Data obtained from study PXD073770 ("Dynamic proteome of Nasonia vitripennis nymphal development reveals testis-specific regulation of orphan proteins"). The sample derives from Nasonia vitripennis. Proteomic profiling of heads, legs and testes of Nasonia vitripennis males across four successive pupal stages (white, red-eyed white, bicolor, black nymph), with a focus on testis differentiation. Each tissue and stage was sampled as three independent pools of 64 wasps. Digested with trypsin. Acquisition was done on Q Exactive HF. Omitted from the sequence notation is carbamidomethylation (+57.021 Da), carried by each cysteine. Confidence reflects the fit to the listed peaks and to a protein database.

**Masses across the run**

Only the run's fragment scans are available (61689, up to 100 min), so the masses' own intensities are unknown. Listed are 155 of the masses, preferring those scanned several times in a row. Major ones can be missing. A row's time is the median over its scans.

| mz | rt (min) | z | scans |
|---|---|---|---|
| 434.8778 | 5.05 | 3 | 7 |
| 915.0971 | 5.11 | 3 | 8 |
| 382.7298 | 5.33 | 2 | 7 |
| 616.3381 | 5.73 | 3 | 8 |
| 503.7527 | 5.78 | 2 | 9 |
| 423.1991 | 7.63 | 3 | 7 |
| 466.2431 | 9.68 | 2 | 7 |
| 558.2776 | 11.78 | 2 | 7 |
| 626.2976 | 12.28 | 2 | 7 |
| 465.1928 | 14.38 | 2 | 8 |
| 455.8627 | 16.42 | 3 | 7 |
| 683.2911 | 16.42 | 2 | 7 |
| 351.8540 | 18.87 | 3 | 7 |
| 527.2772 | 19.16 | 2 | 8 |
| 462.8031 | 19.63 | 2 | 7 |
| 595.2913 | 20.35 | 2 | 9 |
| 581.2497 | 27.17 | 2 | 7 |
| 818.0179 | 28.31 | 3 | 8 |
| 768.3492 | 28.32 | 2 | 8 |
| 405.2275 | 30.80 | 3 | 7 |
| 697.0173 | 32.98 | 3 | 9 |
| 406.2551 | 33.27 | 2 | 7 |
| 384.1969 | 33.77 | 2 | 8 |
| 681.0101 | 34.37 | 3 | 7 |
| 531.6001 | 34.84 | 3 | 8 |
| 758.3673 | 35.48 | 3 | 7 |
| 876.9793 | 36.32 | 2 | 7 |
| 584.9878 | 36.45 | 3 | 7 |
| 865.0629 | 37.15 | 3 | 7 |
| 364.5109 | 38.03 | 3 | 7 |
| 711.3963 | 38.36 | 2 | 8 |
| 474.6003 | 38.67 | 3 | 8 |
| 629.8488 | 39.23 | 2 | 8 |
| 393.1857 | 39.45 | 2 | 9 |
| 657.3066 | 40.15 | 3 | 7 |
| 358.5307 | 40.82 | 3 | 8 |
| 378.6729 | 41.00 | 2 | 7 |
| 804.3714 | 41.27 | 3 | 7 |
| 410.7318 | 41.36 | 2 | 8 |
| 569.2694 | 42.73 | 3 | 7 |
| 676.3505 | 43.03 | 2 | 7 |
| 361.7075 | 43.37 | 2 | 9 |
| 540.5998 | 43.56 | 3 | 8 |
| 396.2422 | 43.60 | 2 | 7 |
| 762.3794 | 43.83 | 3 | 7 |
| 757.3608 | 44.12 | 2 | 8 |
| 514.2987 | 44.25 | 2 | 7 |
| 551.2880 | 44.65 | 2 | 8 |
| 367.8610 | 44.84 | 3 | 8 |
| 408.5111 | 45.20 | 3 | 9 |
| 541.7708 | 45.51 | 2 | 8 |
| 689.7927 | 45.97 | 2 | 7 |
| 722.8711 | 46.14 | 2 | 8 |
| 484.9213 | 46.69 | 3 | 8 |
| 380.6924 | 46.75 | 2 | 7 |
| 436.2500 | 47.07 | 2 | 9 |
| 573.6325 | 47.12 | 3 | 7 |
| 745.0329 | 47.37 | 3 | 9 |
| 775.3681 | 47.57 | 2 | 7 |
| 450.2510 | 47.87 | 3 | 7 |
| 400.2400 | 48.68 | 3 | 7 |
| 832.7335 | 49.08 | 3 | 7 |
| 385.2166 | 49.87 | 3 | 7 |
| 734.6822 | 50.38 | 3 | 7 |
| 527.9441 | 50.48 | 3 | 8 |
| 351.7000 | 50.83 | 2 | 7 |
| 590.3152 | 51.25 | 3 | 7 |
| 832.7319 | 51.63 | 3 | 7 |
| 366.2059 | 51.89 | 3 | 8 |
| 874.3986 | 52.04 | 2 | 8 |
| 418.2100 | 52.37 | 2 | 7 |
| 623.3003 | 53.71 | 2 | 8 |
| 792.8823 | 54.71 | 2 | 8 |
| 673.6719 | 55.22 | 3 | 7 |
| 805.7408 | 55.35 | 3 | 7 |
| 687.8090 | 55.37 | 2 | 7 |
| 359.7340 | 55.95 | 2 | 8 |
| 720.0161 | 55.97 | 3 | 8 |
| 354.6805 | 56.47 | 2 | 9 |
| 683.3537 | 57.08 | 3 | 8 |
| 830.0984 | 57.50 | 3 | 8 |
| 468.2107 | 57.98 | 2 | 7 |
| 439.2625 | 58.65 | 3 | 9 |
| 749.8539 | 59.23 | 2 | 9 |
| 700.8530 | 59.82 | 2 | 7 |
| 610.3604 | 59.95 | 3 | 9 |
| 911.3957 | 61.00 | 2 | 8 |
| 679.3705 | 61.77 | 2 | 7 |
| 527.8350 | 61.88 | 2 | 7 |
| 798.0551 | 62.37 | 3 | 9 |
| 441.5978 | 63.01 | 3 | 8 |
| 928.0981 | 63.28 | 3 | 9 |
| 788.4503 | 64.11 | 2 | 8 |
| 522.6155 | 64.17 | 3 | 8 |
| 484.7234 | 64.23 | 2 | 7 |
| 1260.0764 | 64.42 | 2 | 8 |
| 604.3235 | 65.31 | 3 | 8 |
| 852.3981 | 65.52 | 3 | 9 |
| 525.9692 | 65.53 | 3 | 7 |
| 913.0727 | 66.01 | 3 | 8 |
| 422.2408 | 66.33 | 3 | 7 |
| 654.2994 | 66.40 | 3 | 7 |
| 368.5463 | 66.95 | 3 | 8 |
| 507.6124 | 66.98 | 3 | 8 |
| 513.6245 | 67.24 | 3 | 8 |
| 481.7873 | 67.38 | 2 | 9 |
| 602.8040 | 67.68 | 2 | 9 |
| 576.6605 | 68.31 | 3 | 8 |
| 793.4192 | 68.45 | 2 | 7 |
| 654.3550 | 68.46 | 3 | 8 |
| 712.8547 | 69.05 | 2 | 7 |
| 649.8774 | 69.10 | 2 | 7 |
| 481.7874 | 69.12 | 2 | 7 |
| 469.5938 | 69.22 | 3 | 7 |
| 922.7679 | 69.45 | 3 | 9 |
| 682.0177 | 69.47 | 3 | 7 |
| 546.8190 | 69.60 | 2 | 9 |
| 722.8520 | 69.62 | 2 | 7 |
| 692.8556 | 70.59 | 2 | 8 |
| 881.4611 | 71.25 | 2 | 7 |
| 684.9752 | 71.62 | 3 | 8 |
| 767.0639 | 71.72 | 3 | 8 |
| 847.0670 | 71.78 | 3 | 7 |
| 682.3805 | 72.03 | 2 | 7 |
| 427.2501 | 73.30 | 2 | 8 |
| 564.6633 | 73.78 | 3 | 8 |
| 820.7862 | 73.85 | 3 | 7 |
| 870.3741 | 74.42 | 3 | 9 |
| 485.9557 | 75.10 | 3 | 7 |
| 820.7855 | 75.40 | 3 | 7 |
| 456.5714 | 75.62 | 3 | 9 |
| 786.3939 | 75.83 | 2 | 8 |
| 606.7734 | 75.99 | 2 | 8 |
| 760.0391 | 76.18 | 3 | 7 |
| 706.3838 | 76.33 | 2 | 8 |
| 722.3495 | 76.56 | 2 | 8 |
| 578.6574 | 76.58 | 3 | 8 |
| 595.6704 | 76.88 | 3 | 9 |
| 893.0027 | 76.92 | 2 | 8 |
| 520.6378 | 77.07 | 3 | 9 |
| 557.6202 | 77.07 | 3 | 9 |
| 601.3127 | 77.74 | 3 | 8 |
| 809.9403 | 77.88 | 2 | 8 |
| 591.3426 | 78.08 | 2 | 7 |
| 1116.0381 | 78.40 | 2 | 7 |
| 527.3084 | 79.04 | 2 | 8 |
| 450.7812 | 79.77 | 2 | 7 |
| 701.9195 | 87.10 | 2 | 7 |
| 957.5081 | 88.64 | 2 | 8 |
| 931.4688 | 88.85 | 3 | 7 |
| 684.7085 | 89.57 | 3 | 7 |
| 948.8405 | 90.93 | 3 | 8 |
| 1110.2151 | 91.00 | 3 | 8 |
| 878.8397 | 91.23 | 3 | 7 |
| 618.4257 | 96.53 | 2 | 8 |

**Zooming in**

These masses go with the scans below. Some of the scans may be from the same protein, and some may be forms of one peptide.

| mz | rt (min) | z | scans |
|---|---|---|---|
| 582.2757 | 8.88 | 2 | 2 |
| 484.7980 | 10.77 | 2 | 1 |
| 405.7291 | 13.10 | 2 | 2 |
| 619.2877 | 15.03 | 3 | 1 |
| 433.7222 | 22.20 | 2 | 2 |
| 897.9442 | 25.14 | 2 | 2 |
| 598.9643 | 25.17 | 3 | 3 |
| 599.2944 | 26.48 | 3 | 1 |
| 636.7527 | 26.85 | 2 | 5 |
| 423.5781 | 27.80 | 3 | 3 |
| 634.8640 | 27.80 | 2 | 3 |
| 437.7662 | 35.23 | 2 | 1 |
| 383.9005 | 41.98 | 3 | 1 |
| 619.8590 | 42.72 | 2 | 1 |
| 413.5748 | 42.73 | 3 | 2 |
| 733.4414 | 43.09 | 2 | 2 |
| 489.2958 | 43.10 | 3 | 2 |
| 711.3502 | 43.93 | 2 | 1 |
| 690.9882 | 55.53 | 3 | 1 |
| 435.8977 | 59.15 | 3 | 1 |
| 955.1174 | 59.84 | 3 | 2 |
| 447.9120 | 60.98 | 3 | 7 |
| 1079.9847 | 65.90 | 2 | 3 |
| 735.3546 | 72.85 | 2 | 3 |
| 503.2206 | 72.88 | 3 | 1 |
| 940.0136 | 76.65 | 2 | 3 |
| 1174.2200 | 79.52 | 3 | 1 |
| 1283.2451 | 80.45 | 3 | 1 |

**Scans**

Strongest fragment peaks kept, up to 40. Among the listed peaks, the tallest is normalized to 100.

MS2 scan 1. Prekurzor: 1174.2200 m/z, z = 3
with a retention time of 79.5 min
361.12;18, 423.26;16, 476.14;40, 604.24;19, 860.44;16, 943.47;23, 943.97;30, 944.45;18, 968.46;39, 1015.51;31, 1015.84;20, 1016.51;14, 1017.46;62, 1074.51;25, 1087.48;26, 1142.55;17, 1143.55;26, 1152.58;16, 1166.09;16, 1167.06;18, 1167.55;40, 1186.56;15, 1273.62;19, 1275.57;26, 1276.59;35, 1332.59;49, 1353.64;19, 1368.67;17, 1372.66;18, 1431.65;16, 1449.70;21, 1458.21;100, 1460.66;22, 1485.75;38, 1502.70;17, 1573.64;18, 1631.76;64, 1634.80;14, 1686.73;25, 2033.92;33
Match: ACEDKPLCIVSVLPHILDCQSDCRNDYLK selected as M+2
ID confidence: fairly high, 90%
Next best: -
Fragment assignments: 361.12 is b3, 423.26 is y3, 476.14 is b4, 604.24 is b5, 860.44 is b15++, 968.46 is y7, 1017.46 is y16++, 1087.48 is b9, 1167.06 is y19++, 1167.55 is prec-H2O+++, 1186.56 is b10, 1372.66 is b12, 1449.70 is y24-NH3++, 1458.21 is y24++, 1485.75 is b13, 1573.64 is y12, 1686.73 is y13, 2033.92 is y16

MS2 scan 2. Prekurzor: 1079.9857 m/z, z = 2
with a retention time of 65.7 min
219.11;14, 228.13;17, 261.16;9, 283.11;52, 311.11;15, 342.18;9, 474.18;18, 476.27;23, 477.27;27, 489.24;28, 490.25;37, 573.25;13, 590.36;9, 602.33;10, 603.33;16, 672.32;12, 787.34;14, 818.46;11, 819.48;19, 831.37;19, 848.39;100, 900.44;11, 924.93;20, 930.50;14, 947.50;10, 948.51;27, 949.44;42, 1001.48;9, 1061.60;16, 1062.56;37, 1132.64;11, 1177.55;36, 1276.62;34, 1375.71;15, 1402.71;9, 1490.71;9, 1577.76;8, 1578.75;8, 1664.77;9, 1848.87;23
Match: M(+15.99)YPSSSDVVDLTPNNFDNK
ID confidence: high, 99%
Next best: -
Fragment assignments: 261.16 is y2, 283.11 is a2, 311.11 is b2, 474.18 is internal PSSSD, 573.25 is internal PSSSDV, 831.37 is y7-NH3, 848.39 is y7, 924.93 is y17++, 949.44 is y8, 1177.55 is y10, 1276.62 is y11, 1375.71 is y12, 1490.71 is y13, 1577.76 is y14, 1664.77 is y15, 1848.87 is y17

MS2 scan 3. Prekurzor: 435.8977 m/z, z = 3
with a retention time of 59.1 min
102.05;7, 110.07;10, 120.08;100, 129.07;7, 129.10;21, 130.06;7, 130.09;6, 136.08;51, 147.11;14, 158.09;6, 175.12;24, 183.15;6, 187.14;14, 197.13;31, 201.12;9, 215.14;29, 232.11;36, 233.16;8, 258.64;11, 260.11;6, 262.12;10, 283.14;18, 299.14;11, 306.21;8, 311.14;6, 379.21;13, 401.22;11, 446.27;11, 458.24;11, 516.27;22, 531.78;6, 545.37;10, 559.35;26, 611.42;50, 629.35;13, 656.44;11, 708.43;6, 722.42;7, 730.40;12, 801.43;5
Match: EIFNATIHFGR selected as M+1
ID confidence: high, 99%
Next best: -
Fragment assignments: 102.05 is a1, 110.07 is immonium H, 120.08 is immonium F, 158.09 is y1-NH3, 175.12 is y1, 215.14 is a2, 258.64 is y4++, 262.12 is internal FN, 379.21 is y3, 401.22 is y7++, 458.24 is y8++, 516.27 is y4, 531.78 is y9++, 629.35 is y5, 730.40 is y6, 801.43 is y7

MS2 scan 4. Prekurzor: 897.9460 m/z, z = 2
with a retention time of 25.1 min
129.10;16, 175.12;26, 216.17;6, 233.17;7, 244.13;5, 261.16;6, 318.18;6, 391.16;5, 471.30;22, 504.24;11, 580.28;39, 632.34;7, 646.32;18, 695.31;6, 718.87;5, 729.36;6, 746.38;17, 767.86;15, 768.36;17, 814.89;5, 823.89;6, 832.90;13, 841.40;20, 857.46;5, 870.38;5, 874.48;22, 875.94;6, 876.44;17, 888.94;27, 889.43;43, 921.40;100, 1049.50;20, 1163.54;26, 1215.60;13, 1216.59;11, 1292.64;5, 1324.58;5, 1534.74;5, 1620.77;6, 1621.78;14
Match: IFGADKNKPEDYNGAR
ID confidence: high, 99%
Next best: -
Fragment assignments: 175.12 is y1, 233.17 is a2, 244.13 is internal DK, 261.16 is b2, 318.18 is b3, 391.16 is internal FGAD, 504.24 is b5, 580.28 is y5, 632.34 is b6, 646.32 is y11++, 695.31 is y6, 729.36 is b7-NH3, 746.38 is b7, 767.86 is y14++, 768.36 is y14++ iso1, 832.90 is y15-NH3++, 841.40 is y15++, 857.46 is b8-NH3, 874.48 is b8, 888.94 is prec-H2O++, 889.43 is prec-NH3++, 921.40 is y8, 1049.50 is y9, 1163.54 is y10, 1215.60 is b11, 1534.74 is y14, 1620.77 is b15

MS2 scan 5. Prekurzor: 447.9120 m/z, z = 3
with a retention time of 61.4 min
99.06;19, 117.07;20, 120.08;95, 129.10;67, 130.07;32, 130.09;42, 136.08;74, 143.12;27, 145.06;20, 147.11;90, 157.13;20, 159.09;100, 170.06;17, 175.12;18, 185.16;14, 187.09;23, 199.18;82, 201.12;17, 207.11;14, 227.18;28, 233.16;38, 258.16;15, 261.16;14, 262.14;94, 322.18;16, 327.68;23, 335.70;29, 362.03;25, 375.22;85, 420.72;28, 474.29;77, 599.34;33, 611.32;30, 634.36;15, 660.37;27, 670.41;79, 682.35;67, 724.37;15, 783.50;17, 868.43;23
Match: GYPTIKYFAPGK
ID confidence: low, 40%
Next best: -
Fragment assignments: 120.08 is immonium F, 129.10 is y1-H2O, 130.09 is y1-NH3, 136.08 is immonium Y, 147.11 is y1, 322.18 is b6-NH3++, 660.37 is b6, 682.35 is y6

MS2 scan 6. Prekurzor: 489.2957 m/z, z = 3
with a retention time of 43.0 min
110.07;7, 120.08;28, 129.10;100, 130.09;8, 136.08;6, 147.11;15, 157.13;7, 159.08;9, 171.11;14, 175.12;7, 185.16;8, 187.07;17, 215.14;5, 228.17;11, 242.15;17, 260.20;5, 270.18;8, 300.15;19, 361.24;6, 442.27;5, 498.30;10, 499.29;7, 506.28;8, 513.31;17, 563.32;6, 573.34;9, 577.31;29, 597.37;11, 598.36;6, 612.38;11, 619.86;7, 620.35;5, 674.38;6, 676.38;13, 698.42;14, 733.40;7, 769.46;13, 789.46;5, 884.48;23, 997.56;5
Match: VKLGALDATVHTIK
ID confidence: high, 99%
Next best: -
Fragment assignments: 110.07 is immonium H, 129.10 is y1-H2O, 130.09 is y1-NH3, 147.11 is y1, 228.17 is b2, 242.15 is internal LGA, 260.20 is y2, 361.24 is y3, 498.30 is y4, 499.29 is y9++, 563.32 is y11++, 597.37 is y5, 619.86 is y12++, 698.42 is y6, 769.46 is y7, 884.48 is y8, 997.56 is y9
Probable co-eluting peptide: GELVALM(+15.99)AR/2 at m/z 488.27, with 175.12 is y1, 187.07 is b2, 300.15 is b3, 506.28 is y4, 577.31 is y5, 676.38 is y6, 789.46 is y7

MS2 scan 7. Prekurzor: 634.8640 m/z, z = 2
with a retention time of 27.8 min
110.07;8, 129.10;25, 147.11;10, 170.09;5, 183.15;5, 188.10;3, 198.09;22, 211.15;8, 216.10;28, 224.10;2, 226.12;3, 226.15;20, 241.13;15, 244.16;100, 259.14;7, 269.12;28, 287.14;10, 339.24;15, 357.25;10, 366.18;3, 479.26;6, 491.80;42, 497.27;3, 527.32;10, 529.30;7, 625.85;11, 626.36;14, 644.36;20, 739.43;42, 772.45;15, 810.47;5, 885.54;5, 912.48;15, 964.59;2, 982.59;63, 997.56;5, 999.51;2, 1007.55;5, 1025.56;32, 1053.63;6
Match: GGTAPLKGTELPK
ID confidence: high, 99%
Next best: -
Fragment assignments: 129.10 is y1-H2O, 147.11 is y1, 183.15 is internal PL-CO, 188.10 is a3, 198.09 is b3-H2O, 211.15 is internal PL, 216.10 is b3, 226.15 is y2-H2O, 244.16 is y2, 259.14 is a4, 269.12 is b4-H2O, 287.14 is b4, 339.24 is y3-H2O, 357.25 is y3, 366.18 is b5-H2O, 479.26 is b6-H2O, 491.80 is y9++, 497.27 is b6, 527.32 is y10++, 625.85 is prec-H2O++, 626.36 is prec-NH3++, 644.36 is y6, 772.45 is y7, 885.54 is y8, 912.48 is b10, 982.59 is y9, 997.56 is a11, 1007.55 is b11-H2O, 1025.56 is b11, 1053.63 is y10

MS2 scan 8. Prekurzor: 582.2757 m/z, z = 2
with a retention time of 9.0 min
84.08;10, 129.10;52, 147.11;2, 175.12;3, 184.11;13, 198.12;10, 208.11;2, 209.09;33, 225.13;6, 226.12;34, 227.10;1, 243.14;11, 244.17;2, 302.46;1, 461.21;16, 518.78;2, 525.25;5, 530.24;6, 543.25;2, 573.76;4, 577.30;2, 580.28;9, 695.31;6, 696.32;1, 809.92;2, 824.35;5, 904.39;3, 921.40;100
Relative to scan 4, this peptide measures about 631.34 Da lighter. Recurring here: that scan's y1, y5, y6 and y8. Moved by the same mass: that scan's b8 to 243.14 (b2 here).
Match: NKPEDYNGAR
ID confidence: high, 99%
Next best: -
Fragment assignments: 84.08 is immonium K-NH3, 175.12 is y1, 225.13 is b2-H2O, 226.12 is b2-NH3, 243.14 is b2, 461.21 is y8++, 525.25 is y9++, 573.76 is prec-NH3++, 580.28 is y5, 695.31 is y6, 824.35 is y7, 904.39 is y8-NH3, 921.40 is y8

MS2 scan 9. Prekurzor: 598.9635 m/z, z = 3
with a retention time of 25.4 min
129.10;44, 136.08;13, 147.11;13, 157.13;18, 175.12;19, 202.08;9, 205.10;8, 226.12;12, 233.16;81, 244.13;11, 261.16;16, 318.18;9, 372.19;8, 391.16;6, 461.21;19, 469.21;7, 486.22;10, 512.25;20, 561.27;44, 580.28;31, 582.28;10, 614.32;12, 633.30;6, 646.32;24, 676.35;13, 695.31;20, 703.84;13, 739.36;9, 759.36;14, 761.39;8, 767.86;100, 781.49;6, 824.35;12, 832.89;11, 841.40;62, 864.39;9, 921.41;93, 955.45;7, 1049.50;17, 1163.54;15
The same neutral mass as scan 4, in a different charge state and at about the same time. The peaks in common include that scan's y5, y6, y8, y9, y10, y11++, y14++ and y15++.
Match: IFGADKNKPEDYNGAR
ID confidence: high, 99%
Next best: -
Fragment assignments: 136.08 is immonium Y, 175.12 is y1, 205.10 is internal FG, 233.16 is a2, 244.13 is internal DK, 261.16 is b2, 318.18 is b3, 372.19 is internal GADK, 391.16 is internal FGAD, 461.21 is y8++, 512.25 is y14+++, 561.27 is y15+++, 580.28 is y5, 646.32 is y11++, 695.31 is y6, 703.84 is y12++, 739.36 is y13++, 759.36 is y14-NH3++, 767.86 is y14++, 824.35 is y7, 832.89 is y15-NH3++, 841.40 is y15++, 921.41 is y8, 1049.50 is y9, 1163.54 is y10

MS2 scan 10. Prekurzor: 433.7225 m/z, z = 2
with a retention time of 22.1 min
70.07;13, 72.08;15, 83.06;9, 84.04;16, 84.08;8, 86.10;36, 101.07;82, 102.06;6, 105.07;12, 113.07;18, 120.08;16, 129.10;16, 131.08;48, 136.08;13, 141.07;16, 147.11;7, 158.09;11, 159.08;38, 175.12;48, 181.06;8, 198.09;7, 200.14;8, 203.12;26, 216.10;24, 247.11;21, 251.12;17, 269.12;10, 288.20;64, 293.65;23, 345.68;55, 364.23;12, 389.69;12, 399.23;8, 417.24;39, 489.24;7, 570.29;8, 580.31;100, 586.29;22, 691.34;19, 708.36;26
Match: ASQYEIR
ID confidence: high, 99%
Next best: -
Fragment assignments: 84.04 is immonium E-H2O, 86.10 is immonium L/I, 101.07 is immonium Q, 102.06 is immonium E, 131.08 is a2, 136.08 is immonium Y, 141.07 is b2-H2O, 158.09 is y1-NH3, 159.08 is b2, 175.12 is y1, 198.09 is internal SQ-H2O, 216.10 is internal SQ, 269.12 is b3-H2O, 288.20 is y2, 345.68 is y5-H2O++, 389.69 is y6-NH3++, 399.23 is y3-H2O, 417.24 is y3, 580.31 is y4, 691.34 is y5-NH3, 708.36 is y5

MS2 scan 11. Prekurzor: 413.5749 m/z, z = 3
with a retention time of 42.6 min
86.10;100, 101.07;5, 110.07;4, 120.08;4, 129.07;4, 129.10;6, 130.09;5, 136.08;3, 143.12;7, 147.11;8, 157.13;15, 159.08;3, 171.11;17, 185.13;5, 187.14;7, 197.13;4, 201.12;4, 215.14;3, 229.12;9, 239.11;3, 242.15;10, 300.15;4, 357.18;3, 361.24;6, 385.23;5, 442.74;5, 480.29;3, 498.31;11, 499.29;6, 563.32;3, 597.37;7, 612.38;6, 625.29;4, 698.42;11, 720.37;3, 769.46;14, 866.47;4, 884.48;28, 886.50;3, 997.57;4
Compared with scan 6, this peptide measures about 227.16 Da lighter. Recurring here: that scan's y4, y5, y6, y7, y8, y9, y9++ and y11++.
Match: LGALDATVHTIK
ID confidence: high, 99%
Next best: -
Fragment assignments: 86.10 is immonium L/I, 101.07 is internal GA-CO, 110.07 is immonium H, 129.07 is internal GA, 129.10 is y1-H2O, 130.09 is y1-NH3, 143.12 is a2, 147.11 is y1, 157.13 is internal AL-CO, 171.11 is b2, 185.13 is internal AL, 187.14 is internal TI-CO, 197.13 is internal TI-H2O, 201.12 is internal TV, 215.14 is internal TI, 229.12 is internal LD, 239.11 is internal HT, 242.15 is b3, 300.15 is internal ALD, 357.18 is internal GALD, 361.24 is y3, 385.23 is y7++, 442.74 is y8++, 480.29 is y4-H2O, 498.31 is y4, 499.29 is y9++, 563.32 is y11++, 597.37 is y5, 698.42 is y6, 769.46 is y7, 866.47 is y8-H2O, 884.48 is y8, 997.57 is y9

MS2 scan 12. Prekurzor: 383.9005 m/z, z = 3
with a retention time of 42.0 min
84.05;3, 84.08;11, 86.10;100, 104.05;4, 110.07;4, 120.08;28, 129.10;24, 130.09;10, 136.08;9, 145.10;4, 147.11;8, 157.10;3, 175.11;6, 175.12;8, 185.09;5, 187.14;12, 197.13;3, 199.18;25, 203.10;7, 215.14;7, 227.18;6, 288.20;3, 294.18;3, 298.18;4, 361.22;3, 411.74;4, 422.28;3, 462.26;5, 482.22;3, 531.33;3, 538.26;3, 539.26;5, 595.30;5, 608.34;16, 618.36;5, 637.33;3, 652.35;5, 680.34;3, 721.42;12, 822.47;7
Match: ILTTLGEKFK
ID confidence: high, 99%
Next best: -
Fragment assignments: 84.05 is immonium E-H2O, 84.08 is immonium K-NH3, 86.10 is immonium L/I, 120.08 is immonium F, 129.10 is y1-H2O, 130.09 is y1-NH3, 147.11 is y1, 175.11 is internal TT-CO, 185.09 is internal TT-H2O, 187.14 is internal LT-CO, 197.13 is internal LT-H2O, 199.18 is a2, 203.10 is internal TT, 215.14 is internal LT, 227.18 is b2, 294.18 is y2, 361.22 is y6++, 411.74 is y7++, 422.28 is y3, 462.26 is y8++, 608.34 is y5, 721.42 is y6, 822.47 is y7

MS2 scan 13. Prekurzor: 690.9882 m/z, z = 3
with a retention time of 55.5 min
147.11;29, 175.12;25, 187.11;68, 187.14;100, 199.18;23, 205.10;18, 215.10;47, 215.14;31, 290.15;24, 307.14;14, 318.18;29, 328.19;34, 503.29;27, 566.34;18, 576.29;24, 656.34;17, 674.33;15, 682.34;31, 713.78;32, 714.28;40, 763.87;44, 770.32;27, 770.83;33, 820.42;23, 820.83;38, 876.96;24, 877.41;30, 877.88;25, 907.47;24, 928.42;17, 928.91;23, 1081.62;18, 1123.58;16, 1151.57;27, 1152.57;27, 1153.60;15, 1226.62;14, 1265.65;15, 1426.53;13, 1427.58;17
Match: FGILTISDSCSENKNDDR
ID confidence: fairly high, 90%
Next best: -
Fragment assignments: 175.12 is y1, 205.10 is b2, 290.15 is y2, 318.18 is b3, 713.78 is y12++, 714.28 is y12++ iso1, 770.32 is y13++, 1426.53 is y12

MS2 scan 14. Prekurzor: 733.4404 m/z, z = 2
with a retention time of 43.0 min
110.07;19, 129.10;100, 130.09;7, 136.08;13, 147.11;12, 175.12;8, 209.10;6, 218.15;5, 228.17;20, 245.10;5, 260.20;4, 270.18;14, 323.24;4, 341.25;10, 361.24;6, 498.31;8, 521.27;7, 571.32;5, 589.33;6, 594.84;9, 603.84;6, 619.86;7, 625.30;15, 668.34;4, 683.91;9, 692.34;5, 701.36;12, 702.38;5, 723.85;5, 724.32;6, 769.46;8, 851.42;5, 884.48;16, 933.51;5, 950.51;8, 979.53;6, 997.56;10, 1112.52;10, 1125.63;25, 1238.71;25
Same neutral mass as scan 6, at another charge and at about the same time. Shared peaks include scan 6's y1, y2, y3, y4, y7, y8, y9 and y12++.
Match: VKLGALDATVHTIK
ID confidence: high, 99%
Next best: -
Fragment assignments: 110.07 is immonium H, 129.10 is y1-H2O, 130.09 is y1-NH3, 147.11 is y1, 228.17 is b2, 260.20 is y2, 323.24 is b3-H2O, 341.25 is b3, 361.24 is y3, 498.31 is y4, 594.84 is b12-H2O++, 603.84 is b12++, 619.86 is y12++, 683.91 is y13++, 769.46 is y7, 884.48 is y8, 997.56 is y9, 1125.63 is y11, 1238.71 is y12

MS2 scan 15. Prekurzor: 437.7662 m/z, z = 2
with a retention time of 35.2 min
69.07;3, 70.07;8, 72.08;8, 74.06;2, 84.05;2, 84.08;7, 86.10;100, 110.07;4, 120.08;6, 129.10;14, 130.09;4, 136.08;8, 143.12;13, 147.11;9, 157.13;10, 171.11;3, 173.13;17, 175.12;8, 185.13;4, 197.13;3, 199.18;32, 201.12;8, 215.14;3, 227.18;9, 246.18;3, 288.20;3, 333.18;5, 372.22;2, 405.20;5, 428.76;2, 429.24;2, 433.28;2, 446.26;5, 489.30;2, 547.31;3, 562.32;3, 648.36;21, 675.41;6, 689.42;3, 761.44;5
Compared with scan 12, this peptide measures about 275.16 Da lighter. The peaks in common include that scan's b2 and y1. Shifted by that mass: scan 12's y5 to 333.18 (y3 here), y6 to 446.26 (y4 here), y7 to 547.31 (y5 here).
Match: ILTTLGEK
ID confidence: medium, 75%
Next best: LLTTLGEK (very low, 25%)
The I/L forms fit the peaks equally well.
Fragment assignments for the first candidate: 74.06 is immonium T, 84.05 is immonium E-H2O, 84.08 is immonium K-NH3, 86.10 is immonium L/I, 129.10 is y1-H2O, 130.09 is y1-NH3, 143.12 is internal LG-CO, 147.11 is y1, 171.11 is internal LG, 197.13 is internal LT-H2O, 199.18 is a2, 215.14 is internal LT, 227.18 is b2, 333.18 is y3, 372.22 is y7-H2O++, 428.76 is prec-H2O++, 446.26 is y4, 547.31 is y5, 648.36 is y6, 761.44 is y7

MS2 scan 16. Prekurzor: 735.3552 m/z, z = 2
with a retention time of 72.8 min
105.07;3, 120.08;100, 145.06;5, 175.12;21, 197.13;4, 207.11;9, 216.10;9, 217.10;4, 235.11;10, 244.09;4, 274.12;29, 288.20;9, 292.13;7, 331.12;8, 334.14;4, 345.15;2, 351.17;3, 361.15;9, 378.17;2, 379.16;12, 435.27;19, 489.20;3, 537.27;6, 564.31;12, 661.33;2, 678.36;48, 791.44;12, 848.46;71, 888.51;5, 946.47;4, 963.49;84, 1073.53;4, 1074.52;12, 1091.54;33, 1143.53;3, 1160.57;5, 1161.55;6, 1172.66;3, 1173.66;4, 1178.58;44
Match: GSFSQDGINEFLR
ID confidence: high, 99%
Next best: -
Fragment assignments: 120.08 is immonium F, 145.06 is b2, 175.12 is y1, 207.11 is internal SF-CO, 216.10 is internal SQ, 217.10 is internal SF-H2O, 235.11 is internal SF, 244.09 is internal QD, 274.12 is b3-H2O, 288.20 is y2, 292.13 is b3, 331.12 is internal SQD, 351.17 is a4, 361.15 is b4-H2O, 379.16 is b4, 435.27 is y3, 489.20 is b5-H2O, 537.27 is y9-H2O++, 564.31 is y4, 661.33 is y5-NH3, 678.36 is y5, 791.44 is y6, 848.46 is y7, 946.47 is y8-NH3, 963.49 is y8, 1073.53 is y9-H2O, 1074.52 is y9-NH3, 1091.54 is y9, 1160.57 is y10-H2O, 1161.55 is y10-NH3, 1178.58 is y10

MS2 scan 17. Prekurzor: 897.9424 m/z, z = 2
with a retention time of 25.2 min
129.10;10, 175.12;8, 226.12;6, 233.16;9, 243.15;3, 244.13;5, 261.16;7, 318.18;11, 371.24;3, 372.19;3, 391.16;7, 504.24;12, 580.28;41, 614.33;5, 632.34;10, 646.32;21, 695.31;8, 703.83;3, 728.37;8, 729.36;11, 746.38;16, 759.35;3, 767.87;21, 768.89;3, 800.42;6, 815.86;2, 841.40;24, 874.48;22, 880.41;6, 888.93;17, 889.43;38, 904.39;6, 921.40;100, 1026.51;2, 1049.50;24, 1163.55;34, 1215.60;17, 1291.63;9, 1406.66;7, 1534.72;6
The same neutral mass as scan 9, at another charge and at about the same time. The peaks in common include that scan's y6, y8, y9, y10, y11++, y12++, y14++ and y15++.
Match: IFGADKNKPEDYNGAR
ID confidence: high, 99%
Next best: -
Fragment assignments: 175.12 is y1, 233.16 is a2, 243.15 is b2-H2O, 244.13 is internal DK, 261.16 is b2, 318.18 is b3, 371.24 is internal KNK, 372.19 is internal GADK, 391.16 is internal FGAD, 504.24 is b5, 580.28 is y5, 614.33 is b6-H2O, 632.34 is b6, 646.32 is y11++, 695.31 is y6, 703.83 is y12++, 728.37 is b7-H2O, 729.36 is b7-NH3, 746.38 is b7, 759.35 is y14-NH3++, 767.87 is y14++, 841.40 is y15++, 874.48 is b8, 888.93 is prec-H2O++, 889.43 is prec-NH3++, 904.39 is y8-NH3, 921.40 is y8, 1049.50 is y9, 1163.55 is y10, 1215.60 is b11, 1291.63 is y11, 1406.66 is y12, 1534.72 is y14

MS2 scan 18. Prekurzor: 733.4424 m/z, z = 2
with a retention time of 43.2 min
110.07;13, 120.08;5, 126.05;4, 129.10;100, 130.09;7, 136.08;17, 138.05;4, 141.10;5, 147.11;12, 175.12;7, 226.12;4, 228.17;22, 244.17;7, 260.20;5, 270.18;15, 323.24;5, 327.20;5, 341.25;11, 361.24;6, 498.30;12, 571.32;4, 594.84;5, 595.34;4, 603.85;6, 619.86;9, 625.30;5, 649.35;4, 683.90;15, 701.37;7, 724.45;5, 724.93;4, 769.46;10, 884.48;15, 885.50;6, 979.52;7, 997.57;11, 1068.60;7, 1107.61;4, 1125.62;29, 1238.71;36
Same precursor as scan 14 and at about the same time. The peaks in common include scan 14's y4, y7, y8, y9, y11, y12, y12++ and y13++.
Match: VKLGALDATVHTIK
ID confidence: high, 99%
Next best: -
Fragment assignments: 110.07 is immonium H, 129.10 is y1-H2O, 130.09 is y1-NH3, 147.11 is y1, 228.17 is b2, 260.20 is y2, 323.24 is b3-H2O, 341.25 is b3, 361.24 is y3, 498.30 is y4, 594.84 is b12-H2O++, 595.34 is b12-NH3++, 603.85 is b12++, 619.86 is y12++, 683.90 is y13++, 724.93 is prec-NH3++, 769.46 is y7, 884.48 is y8, 997.57 is y9, 1068.60 is y10, 1107.61 is y11-H2O, 1125.62 is y11, 1238.71 is y12

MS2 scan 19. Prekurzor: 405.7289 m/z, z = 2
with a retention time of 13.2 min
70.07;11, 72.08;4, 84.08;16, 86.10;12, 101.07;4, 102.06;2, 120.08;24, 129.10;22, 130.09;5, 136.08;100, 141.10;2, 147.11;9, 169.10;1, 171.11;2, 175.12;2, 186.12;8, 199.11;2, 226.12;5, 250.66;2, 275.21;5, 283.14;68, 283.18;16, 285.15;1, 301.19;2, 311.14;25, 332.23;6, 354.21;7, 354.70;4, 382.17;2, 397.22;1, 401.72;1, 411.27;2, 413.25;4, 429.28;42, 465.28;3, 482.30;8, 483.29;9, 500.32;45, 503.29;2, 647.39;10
Match: YFAPGKK
ID confidence: high, 99%
Next best: -
Fragment assignments: 70.07 is immonium P, 84.08 is immonium K-NH3, 120.08 is immonium F, 129.10 is y1-H2O, 130.09 is y1-NH3, 136.08 is immonium Y, 141.10 is internal AP-CO, 147.11 is y1, 169.10 is internal AP, 186.12 is internal GK, 226.12 is internal APG, 250.66 is y5++, 275.21 is y2, 283.14 is a2, 283.18 is internal PGK, 311.14 is b2, 332.23 is y3, 354.21 is internal APGK, 382.17 is b3, 397.22 is prec-NH3++, 411.27 is y4-H2O, 429.28 is y4, 483.29 is y5-NH3, 500.32 is y5, 647.39 is y6

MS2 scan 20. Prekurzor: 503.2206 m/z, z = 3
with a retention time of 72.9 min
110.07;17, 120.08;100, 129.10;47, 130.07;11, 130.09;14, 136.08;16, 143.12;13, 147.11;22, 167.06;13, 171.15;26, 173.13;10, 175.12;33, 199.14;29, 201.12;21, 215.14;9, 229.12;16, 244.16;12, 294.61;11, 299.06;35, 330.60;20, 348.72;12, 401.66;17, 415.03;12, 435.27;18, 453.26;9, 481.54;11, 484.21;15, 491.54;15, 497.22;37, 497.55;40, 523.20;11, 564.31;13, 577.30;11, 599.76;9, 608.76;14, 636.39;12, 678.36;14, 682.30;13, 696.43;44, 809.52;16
Compared with scan 16, this peptide measures about 37.94 Da heavier. Shared peaks include that scan's y1, y3, y4 and y5.
Match: GSFSQDGINEFLR and a calcium ion in place of two protons (+37.947 Da), position not fixed by the fragments
ID confidence: fairly high, 90%
Next best: -
Fragment assignments: 120.08 is immonium F, 175.12 is y1, 435.27 is y3, 484.21 is y12+++, 497.22 is prec-H2O+++, 497.55 is prec-NH3+++, 564.31 is y4, 599.76 is y10-H2O++, 608.76 is y10++, 678.36 is y5, 682.30 is y11++

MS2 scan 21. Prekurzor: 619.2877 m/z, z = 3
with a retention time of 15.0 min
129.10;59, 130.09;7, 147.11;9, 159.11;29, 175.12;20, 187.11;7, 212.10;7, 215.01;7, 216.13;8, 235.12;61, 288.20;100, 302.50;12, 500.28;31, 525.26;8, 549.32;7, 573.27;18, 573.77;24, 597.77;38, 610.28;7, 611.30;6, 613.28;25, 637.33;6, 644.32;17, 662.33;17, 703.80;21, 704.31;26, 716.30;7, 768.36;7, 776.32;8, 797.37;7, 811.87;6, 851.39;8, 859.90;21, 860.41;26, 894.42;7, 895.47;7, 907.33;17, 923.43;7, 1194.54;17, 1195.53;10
Match: HPSKPDPNGECHPDLR
ID confidence: high, 99%
Next best: -
Fragment assignments: 175.12 is y1, 212.10 is internal PN, 216.13 is internal SK, 235.12 is b2, 288.20 is y2, 500.28 is y4, 525.26 is internal PSKPD, 597.77 is y10++, 613.28 is prec-H2O+++, 637.33 is y5, 644.32 is b6-H2O, 662.33 is b6, 703.80 is y12++, 704.31 is y12++ iso1, 776.32 is b14-NH3++, 797.37 is y6, 851.39 is y15-NH3++, 859.90 is y15++, 860.41 is y15++ iso1, 1194.54 is y10

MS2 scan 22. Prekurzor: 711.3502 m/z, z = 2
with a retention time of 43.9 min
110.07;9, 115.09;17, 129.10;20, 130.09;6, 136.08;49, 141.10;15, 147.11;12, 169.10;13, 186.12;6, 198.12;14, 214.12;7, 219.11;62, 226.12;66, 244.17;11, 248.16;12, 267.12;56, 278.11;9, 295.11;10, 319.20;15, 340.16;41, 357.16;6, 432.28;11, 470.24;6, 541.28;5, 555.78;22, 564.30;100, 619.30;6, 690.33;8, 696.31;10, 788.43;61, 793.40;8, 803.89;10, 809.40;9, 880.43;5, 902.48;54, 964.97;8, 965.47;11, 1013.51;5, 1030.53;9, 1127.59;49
Match: YMPQNPCVIATK
ID confidence: high, 99%
Next best: -
Fragment assignments: 129.10 is y1-H2O, 130.09 is y1-NH3, 136.08 is immonium Y, 147.11 is y1, 198.12 is internal PQ-CO, 226.12 is internal PQ, 248.16 is y2, 267.12 is a2, 295.11 is b2, 319.20 is y3, 340.16 is internal PQN, 357.16 is internal MPQ, 432.28 is y4, 470.24 is internal PCVI, 541.28 is internal PCVIA, 555.78 is y10-NH3++, 564.30 is y10++, 696.31 is internal PQNPCV, 788.43 is y7, 902.48 is y8, 1013.51 is y9-NH3, 1030.53 is y9, 1127.59 is y10

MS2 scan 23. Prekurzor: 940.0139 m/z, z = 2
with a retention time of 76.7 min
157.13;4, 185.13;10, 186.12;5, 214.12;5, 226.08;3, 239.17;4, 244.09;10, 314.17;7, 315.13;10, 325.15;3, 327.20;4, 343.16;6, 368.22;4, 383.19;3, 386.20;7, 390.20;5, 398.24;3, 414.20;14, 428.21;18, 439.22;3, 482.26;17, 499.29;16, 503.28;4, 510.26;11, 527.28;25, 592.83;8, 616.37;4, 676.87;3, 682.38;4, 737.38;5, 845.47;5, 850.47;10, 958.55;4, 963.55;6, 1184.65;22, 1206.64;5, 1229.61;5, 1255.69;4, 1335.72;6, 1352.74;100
Match: LAENVPAPELTQIINEK
ID confidence: high, 99%
Next best: -
Fragment assignments: 157.13 is a2, 185.13 is b2, 186.12 is internal NV-CO, 214.12 is internal NV, 226.08 is internal EN-H2O, 244.09 is internal EN, 314.17 is b3, 315.13 is internal AEN, 325.15 is internal ENV-H2O, 343.16 is internal ENV, 390.20 is y3, 414.20 is internal AENV, 428.21 is b4, 499.29 is a5, 503.28 is y4, 510.26 is b5-NH3, 527.28 is b5, 592.83 is y10++, 616.37 is y5, 676.87 is y12++, 682.38 is internal PELTQI, 845.47 is y7, 958.55 is y8, 1184.65 is y10, 1255.69 is y11, 1335.72 is y12-NH3, 1352.74 is y12

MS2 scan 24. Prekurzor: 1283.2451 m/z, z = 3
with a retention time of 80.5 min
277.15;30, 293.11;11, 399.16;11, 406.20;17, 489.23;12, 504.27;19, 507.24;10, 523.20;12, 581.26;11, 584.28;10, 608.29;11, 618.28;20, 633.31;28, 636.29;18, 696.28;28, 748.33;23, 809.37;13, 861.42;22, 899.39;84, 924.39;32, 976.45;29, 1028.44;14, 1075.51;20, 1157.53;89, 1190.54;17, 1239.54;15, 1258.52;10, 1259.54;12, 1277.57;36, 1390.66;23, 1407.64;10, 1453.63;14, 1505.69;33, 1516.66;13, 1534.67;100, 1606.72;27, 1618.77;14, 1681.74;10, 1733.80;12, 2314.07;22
Match: IYETEPWDGKDAEPPQEEDIDLSDVDLDEKDEL
ID confidence: high, 99%
Next best: -
Fragment assignments: 277.15 is b2, 293.11 is internal YE, 399.16 is internal PWD, 406.20 is b3, 489.23 is b4-H2O, 504.27 is y4, 507.24 is b4, 523.20 is internal YETE, 581.26 is internal PPQEE, 584.28 is internal PWDGK, 608.29 is a5, 618.28 is b5-H2O, 633.31 is y5, 636.29 is b5, 696.28 is internal PPQEED, 748.33 is y6, 861.42 is y7, 976.45 is y8, 1075.51 is y9, 1157.53 is y20++, 1190.54 is y10, 1277.57 is y11, 1390.66 is y12, 1407.64 is y25++, 1505.69 is y13, 1516.66 is b13-H2O, 1534.67 is b13, 1606.72 is y28++, 1618.77 is y14, 1733.80 is y15

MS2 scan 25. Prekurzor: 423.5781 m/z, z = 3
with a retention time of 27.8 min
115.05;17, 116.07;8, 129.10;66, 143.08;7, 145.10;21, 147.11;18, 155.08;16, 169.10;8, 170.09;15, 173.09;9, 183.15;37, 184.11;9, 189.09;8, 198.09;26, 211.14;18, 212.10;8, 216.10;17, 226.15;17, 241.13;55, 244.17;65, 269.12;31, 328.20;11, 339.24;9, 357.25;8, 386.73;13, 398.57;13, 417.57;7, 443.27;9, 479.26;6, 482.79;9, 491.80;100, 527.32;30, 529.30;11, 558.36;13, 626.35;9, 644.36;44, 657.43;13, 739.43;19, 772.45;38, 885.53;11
The same neutral mass as scan 7, in a different charge state and at about the same time. Recurring here: that scan's y1, y2, y3, y6, y7, y8, y9++ and y10++.
Match: GGTAPLKGTELPK
ID confidence: high, 99%
Next best: -
Fragment assignments: 115.05 is b2, 129.10 is y1-H2O, 145.10 is internal TA-CO, 147.11 is y1, 155.08 is internal TA-H2O, 169.10 is internal AP, 173.09 is internal TA, 183.15 is internal PL-CO, 198.09 is b3-H2O, 211.14 is internal PL, 216.10 is b3, 226.15 is y2-H2O, 244.17 is y2, 269.12 is b4-H2O, 339.24 is y3-H2O, 357.25 is y3, 386.73 is y7++, 417.57 is prec-H2O+++, 443.27 is y8++, 479.26 is b6-H2O, 482.79 is y9-H2O++, 491.80 is y9++, 527.32 is y10++, 626.35 is y6-H2O, 644.36 is y6, 772.45 is y7, 885.53 is y8

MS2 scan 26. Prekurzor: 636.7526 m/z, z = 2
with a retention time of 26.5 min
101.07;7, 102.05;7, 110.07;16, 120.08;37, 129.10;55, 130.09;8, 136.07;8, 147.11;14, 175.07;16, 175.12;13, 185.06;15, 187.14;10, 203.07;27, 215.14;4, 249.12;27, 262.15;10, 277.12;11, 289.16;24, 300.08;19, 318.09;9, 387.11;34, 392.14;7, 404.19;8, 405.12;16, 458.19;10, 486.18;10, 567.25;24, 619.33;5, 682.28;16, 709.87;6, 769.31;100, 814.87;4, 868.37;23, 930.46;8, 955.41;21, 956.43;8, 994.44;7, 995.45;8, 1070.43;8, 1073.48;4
Match: DSDSVSDYDGGR
ID confidence: high, 99%
Next best: -
Fragment assignments: 136.07 is immonium Y, 175.07 is a2, 175.12 is y1, 185.06 is b2-H2O, 203.07 is b2, 289.16 is y3, 300.08 is b3-H2O, 318.09 is b3, 387.11 is b4-H2O, 404.19 is y4, 405.12 is b4, 486.18 is b5-H2O, 567.25 is y5, 682.28 is y6, 769.31 is y7, 868.37 is y8, 955.41 is y9, 1070.43 is y10

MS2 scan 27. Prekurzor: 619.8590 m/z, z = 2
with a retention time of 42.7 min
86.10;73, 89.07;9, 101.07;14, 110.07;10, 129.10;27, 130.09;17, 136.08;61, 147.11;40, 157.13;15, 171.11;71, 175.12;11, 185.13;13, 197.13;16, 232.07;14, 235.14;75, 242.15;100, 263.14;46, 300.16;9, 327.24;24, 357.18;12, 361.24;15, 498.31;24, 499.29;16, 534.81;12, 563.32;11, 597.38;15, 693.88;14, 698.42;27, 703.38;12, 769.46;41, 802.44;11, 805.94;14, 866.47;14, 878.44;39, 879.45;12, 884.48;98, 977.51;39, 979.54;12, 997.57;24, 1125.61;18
Same neutral mass as scan 11, at another charge and at about the same time. Recurring here: that scan's y4, y5, y6, y7, y8, y9, y9++ and y11++.
Match: LGALDATVHTIK
ID confidence: high, 99%
Next best: -
Fragment assignments: 86.10 is immonium L/I, 110.07 is immonium H, 129.10 is y1-H2O, 130.09 is y1-NH3, 147.11 is y1, 157.13 is internal AL-CO, 171.11 is b2, 185.13 is internal AL, 242.15 is b3, 300.16 is internal ALD, 357.18 is internal GALD, 361.24 is y3, 498.31 is y4, 499.29 is y9++, 534.81 is y10++, 563.32 is y11++, 597.38 is y5, 698.42 is y6, 769.46 is y7, 866.47 is y8-H2O, 884.48 is y8, 997.57 is y9, 1125.61 is y11

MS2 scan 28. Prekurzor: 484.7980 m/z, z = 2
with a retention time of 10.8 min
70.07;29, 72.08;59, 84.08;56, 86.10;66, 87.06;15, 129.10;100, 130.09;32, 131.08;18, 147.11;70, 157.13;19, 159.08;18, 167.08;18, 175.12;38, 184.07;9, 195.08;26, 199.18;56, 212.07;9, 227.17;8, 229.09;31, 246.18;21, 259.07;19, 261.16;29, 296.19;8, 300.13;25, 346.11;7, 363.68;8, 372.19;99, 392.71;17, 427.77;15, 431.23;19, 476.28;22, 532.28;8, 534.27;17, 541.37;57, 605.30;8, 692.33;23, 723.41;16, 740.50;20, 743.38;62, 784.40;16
Match: NNAKPVVVK
ID confidence: high, 99%
Next best: -
Fragment assignments: 70.07 is immonium P, 72.08 is immonium V, 84.08 is immonium K-NH3, 87.06 is a1, 129.10 is y1-H2O, 130.09 is y1-NH3, 147.11 is y1, 212.07 is b2-NH3, 229.09 is b2, 246.18 is y2, 296.19 is internal PVV, 300.13 is b3, 427.77 is y8++, 476.28 is prec-NH3++, 541.37 is y5, 723.41 is b7, 740.50 is y7

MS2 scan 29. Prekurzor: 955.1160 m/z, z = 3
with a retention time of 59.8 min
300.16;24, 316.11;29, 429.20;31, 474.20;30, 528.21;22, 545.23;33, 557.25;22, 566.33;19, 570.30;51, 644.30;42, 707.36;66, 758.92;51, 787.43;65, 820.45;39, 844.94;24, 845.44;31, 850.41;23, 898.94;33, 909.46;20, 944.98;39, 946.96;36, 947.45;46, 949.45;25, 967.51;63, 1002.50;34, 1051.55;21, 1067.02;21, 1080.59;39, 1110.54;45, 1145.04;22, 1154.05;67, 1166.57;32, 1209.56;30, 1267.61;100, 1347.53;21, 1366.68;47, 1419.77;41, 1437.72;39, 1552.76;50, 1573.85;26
Match: IGEEQSSEDAEDGPPELLFIHGGHTAK
ID confidence: high, 99%
Next best: -
Fragment assignments: 300.16 is b3, 316.11 is internal GEE, 429.20 is b4, 557.25 is b5, 570.30 is y6, 707.36 is y7, 758.92 is y14++, 787.43 is y15++, 820.45 is y8, 844.94 is y16++, 845.44 is y16++ iso1, 909.46 is y17++, 944.98 is y18++, 949.45 is prec-NH3+++, 967.51 is y9, 1002.50 is y19++, 1067.02 is y20++, 1080.59 is y10, 1110.54 is y21++, 1145.04 is y22-H2O++, 1154.05 is y22++, 1209.56 is y23-NH3++, 1347.53 is b13, 1419.77 is y13, 1573.85 is y15
Probable co-eluting peptide: NPFDAVTDQELDQYKK/2 at m/z 955.96, with 474.20 is b4, 545.23 is b5, 566.33 is y4, 1051.55 is y8, 1166.57 is y9, 1267.61 is y10, 1366.68 is y11, 1437.72 is y12, 1552.76 is y13

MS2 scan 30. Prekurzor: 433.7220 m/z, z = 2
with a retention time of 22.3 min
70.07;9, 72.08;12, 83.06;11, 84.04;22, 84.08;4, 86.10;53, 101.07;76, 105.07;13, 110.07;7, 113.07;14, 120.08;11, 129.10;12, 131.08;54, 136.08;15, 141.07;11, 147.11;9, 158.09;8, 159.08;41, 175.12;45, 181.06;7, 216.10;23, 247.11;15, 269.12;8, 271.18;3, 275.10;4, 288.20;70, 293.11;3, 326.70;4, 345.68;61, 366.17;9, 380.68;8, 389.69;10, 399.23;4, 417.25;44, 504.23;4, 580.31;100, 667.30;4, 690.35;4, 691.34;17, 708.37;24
Same precursor as scan 10 and at about the same time. Shared peaks include that scan's b2, y1, y2, y3, y4 and y5.
Match: ASQYEIR
ID confidence: high, 99%
Next best: -
Fragment assignments: 84.04 is immonium E-H2O, 86.10 is immonium L/I, 101.07 is immonium Q, 131.08 is a2, 136.08 is immonium Y, 141.07 is b2-H2O, 158.09 is y1-NH3, 159.08 is b2, 175.12 is y1, 216.10 is internal SQ, 269.12 is b3-H2O, 271.18 is y2-NH3, 275.10 is internal YE-H2O, 288.20 is y2, 293.11 is internal YE, 345.68 is y5-H2O++, 389.69 is y6-NH3++, 399.23 is y3-H2O, 417.25 is y3, 580.31 is y4, 691.34 is y5-NH3, 708.37 is y5

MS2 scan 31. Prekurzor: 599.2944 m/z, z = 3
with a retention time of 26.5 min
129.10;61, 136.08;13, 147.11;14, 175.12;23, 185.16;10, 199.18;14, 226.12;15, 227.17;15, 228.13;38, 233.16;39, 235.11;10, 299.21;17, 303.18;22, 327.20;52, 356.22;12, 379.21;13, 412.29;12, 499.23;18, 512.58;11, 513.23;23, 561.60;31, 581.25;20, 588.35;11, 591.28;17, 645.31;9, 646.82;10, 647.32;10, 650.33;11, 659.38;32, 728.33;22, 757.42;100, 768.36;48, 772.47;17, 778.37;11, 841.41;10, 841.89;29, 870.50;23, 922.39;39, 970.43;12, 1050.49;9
Against scan 4, this peptide measures about 0.98 Da heavier. Shared peaks include scan 4's y1. Moved by the same mass, divided by the ion's charge: that scan's y8 to 922.39, y9 to 1050.49, y11++ to 646.82, y14++ to 768.36, y15++ to 841.89.
Match: IFGADKNKPEDYN(+0.98)GAR
ID confidence: fairly high, 85%
Next best: -
Fragment assignments: 136.08 is immonium Y, 175.12 is y1, 233.16 is a2, 303.18 is y3, 512.58 is y14+++, 561.60 is y15+++, 646.82 is y11++, 647.32 is y11++ iso1, 768.36 is y14++, 841.89 is y15++, 922.39 is y8, 1050.49 is y9

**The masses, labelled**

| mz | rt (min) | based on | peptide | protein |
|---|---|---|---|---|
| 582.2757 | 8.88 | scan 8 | NKPEDYNGAR | Protein disulfide-isomerase A6 homolog (A0A7M7LJ81) |
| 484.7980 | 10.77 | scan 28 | NNAKPVVVK | MoaB/Mog domain-containing protein (A0A7M7QWC9) |
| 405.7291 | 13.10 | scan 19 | YFAPGKK | Protein disulfide-isomerase A6 homolog (A0A7M7LJ81) |
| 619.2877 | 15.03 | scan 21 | HPSKPDPNGECHPDLR | Histone-binding protein RBBP4-like N-terminal domain-containing protein (A0A7M7G3P1) |
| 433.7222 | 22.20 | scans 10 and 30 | ASQYEIR | Protein disulfide-isomerase A6 homolog (A0A7M7LJ81) |
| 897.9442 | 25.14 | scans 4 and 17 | IFGADKNKPEDYNGAR | Protein disulfide-isomerase A6 homolog (A0A7M7LJ81) |
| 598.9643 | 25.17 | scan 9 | IFGADKNKPEDYNGAR | Protein disulfide-isomerase A6 homolog (A0A7M7LJ81) |
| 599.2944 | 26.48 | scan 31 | IFGADKNKPEDYN(+0.98)GAR | Protein disulfide-isomerase A6 homolog (A0A7M7LJ81) |
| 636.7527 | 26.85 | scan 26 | DSDSVSDYDGGR | Protein disulfide-isomerase A6 homolog (A0A7M7LJ81) |
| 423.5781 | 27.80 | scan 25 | GGTAPLKGTELPK | Protein disulfide-isomerase A6 homolog (A0A7M7LJ81) |
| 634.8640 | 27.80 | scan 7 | GGTAPLKGTELPK | Protein disulfide-isomerase A6 homolog (A0A7M7LJ81) |
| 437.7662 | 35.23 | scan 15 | ILTTLGEK (I or L uncertain) | Protein disulfide-isomerase A6 homolog (A0A7M7LJ81) |
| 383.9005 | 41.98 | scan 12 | ILTTLGEKFK | Protein disulfide-isomerase A6 homolog (A0A7M7LJ81) |
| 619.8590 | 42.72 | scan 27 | LGALDATVHTIK | Protein disulfide-isomerase A6 homolog (A0A7M7LJ81) |
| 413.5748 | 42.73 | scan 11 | LGALDATVHTIK | Protein disulfide-isomerase A6 homolog (A0A7M7LJ81) |
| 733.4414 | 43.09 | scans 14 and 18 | VKLGALDATVHTIK | Protein disulfide-isomerase A6 homolog (A0A7M7LJ81) |
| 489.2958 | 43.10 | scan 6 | VKLGALDATVHTIK | Protein disulfide-isomerase A6 homolog (A0A7M7LJ81) |
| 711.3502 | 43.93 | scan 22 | YMPQNPCVIATK | Histone-binding protein RBBP4-like N-terminal domain-containing protein (A0A7M7G3P1) |
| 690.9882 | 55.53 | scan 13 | FGILTISDSCSENKNDDR | MoaB/Mog domain-containing protein (A0A7M7QWC9) |
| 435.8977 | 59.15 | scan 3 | EIFNATIHFGR selected as M+1 | MoaB/Mog domain-containing protein (A0A7M7QWC9) |
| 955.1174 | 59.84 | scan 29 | IGEEQSSEDAEDGPPELLFIHGGHTAK | Histone-binding protein RBBP4-like N-terminal domain-containing protein (A0A7M7G3P1) |
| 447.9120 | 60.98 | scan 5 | GYPTIKYFAPGK (only a guess) | Protein disulfide-isomerase A6 homolog (A0A7M7LJ81), if the peptide is right |
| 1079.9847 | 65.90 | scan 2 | M(+15.99)YPSSSDVVDLTPNNFDNK | Protein disulfide-isomerase A6 homolog (A0A7M7LJ81) |
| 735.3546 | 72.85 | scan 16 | GSFSQDGINEFLR | Protein disulfide-isomerase A6 homolog (A0A7M7LJ81) |
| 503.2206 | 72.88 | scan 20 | GSFSQDGINEFLR with a calcium ion in place of two protons (+37.947 Da) (unlocalised) | Protein disulfide-isomerase A6 homolog (A0A7M7LJ81) |
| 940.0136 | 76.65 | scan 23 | LAENVPAPELTQIINEK | Protein disulfide-isomerase A6 homolog (A0A7M7LJ81) |
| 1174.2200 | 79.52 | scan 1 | ACEDKPLCIVSVLPHILDCQSDCRNDYLK selected as M+2 | Protein disulfide-isomerase A6 homolog (A0A7M7LJ81) |
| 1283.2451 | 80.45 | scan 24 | IYETEPWDGKDAEPPQEEDIDLSDVDLDEKDEL | Protein disulfide-isomerase A6 homolog (A0A7M7LJ81) |

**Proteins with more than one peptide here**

- Scans 1, 2, 4, 6, 7, 8, 9, 10, 11, 12, 14, 15, 16, 17, 18, 19, 20, 23, 24, 25, 26, 27, 30 and 31: 15 peptides of Protein disulfide-isomerase A6 homolog (100113567, A0A7M7LJ81). These scans cover residues 21-39, 104-119, 210-230, 237-255, 268-284, 289-327, 373-385 and 392-437 of its 437 residues. Scan 5 may belong here too.
- Scans 3, 13 and 28: 3 peptides of MoaB/Mog domain-containing protein (A0A7M7QWC9). These scans cover residues 6-23, 478-488 and 539-547 of its 629 residues.
- Scans 21, 22 and 29: 3 peptides of Histone-binding protein RBBP4-like N-terminal domain-containing protein (100116553, A0A7M7G3P1). These scans cover residues 137-148, 162-177 and 355-381 of its 431 residues.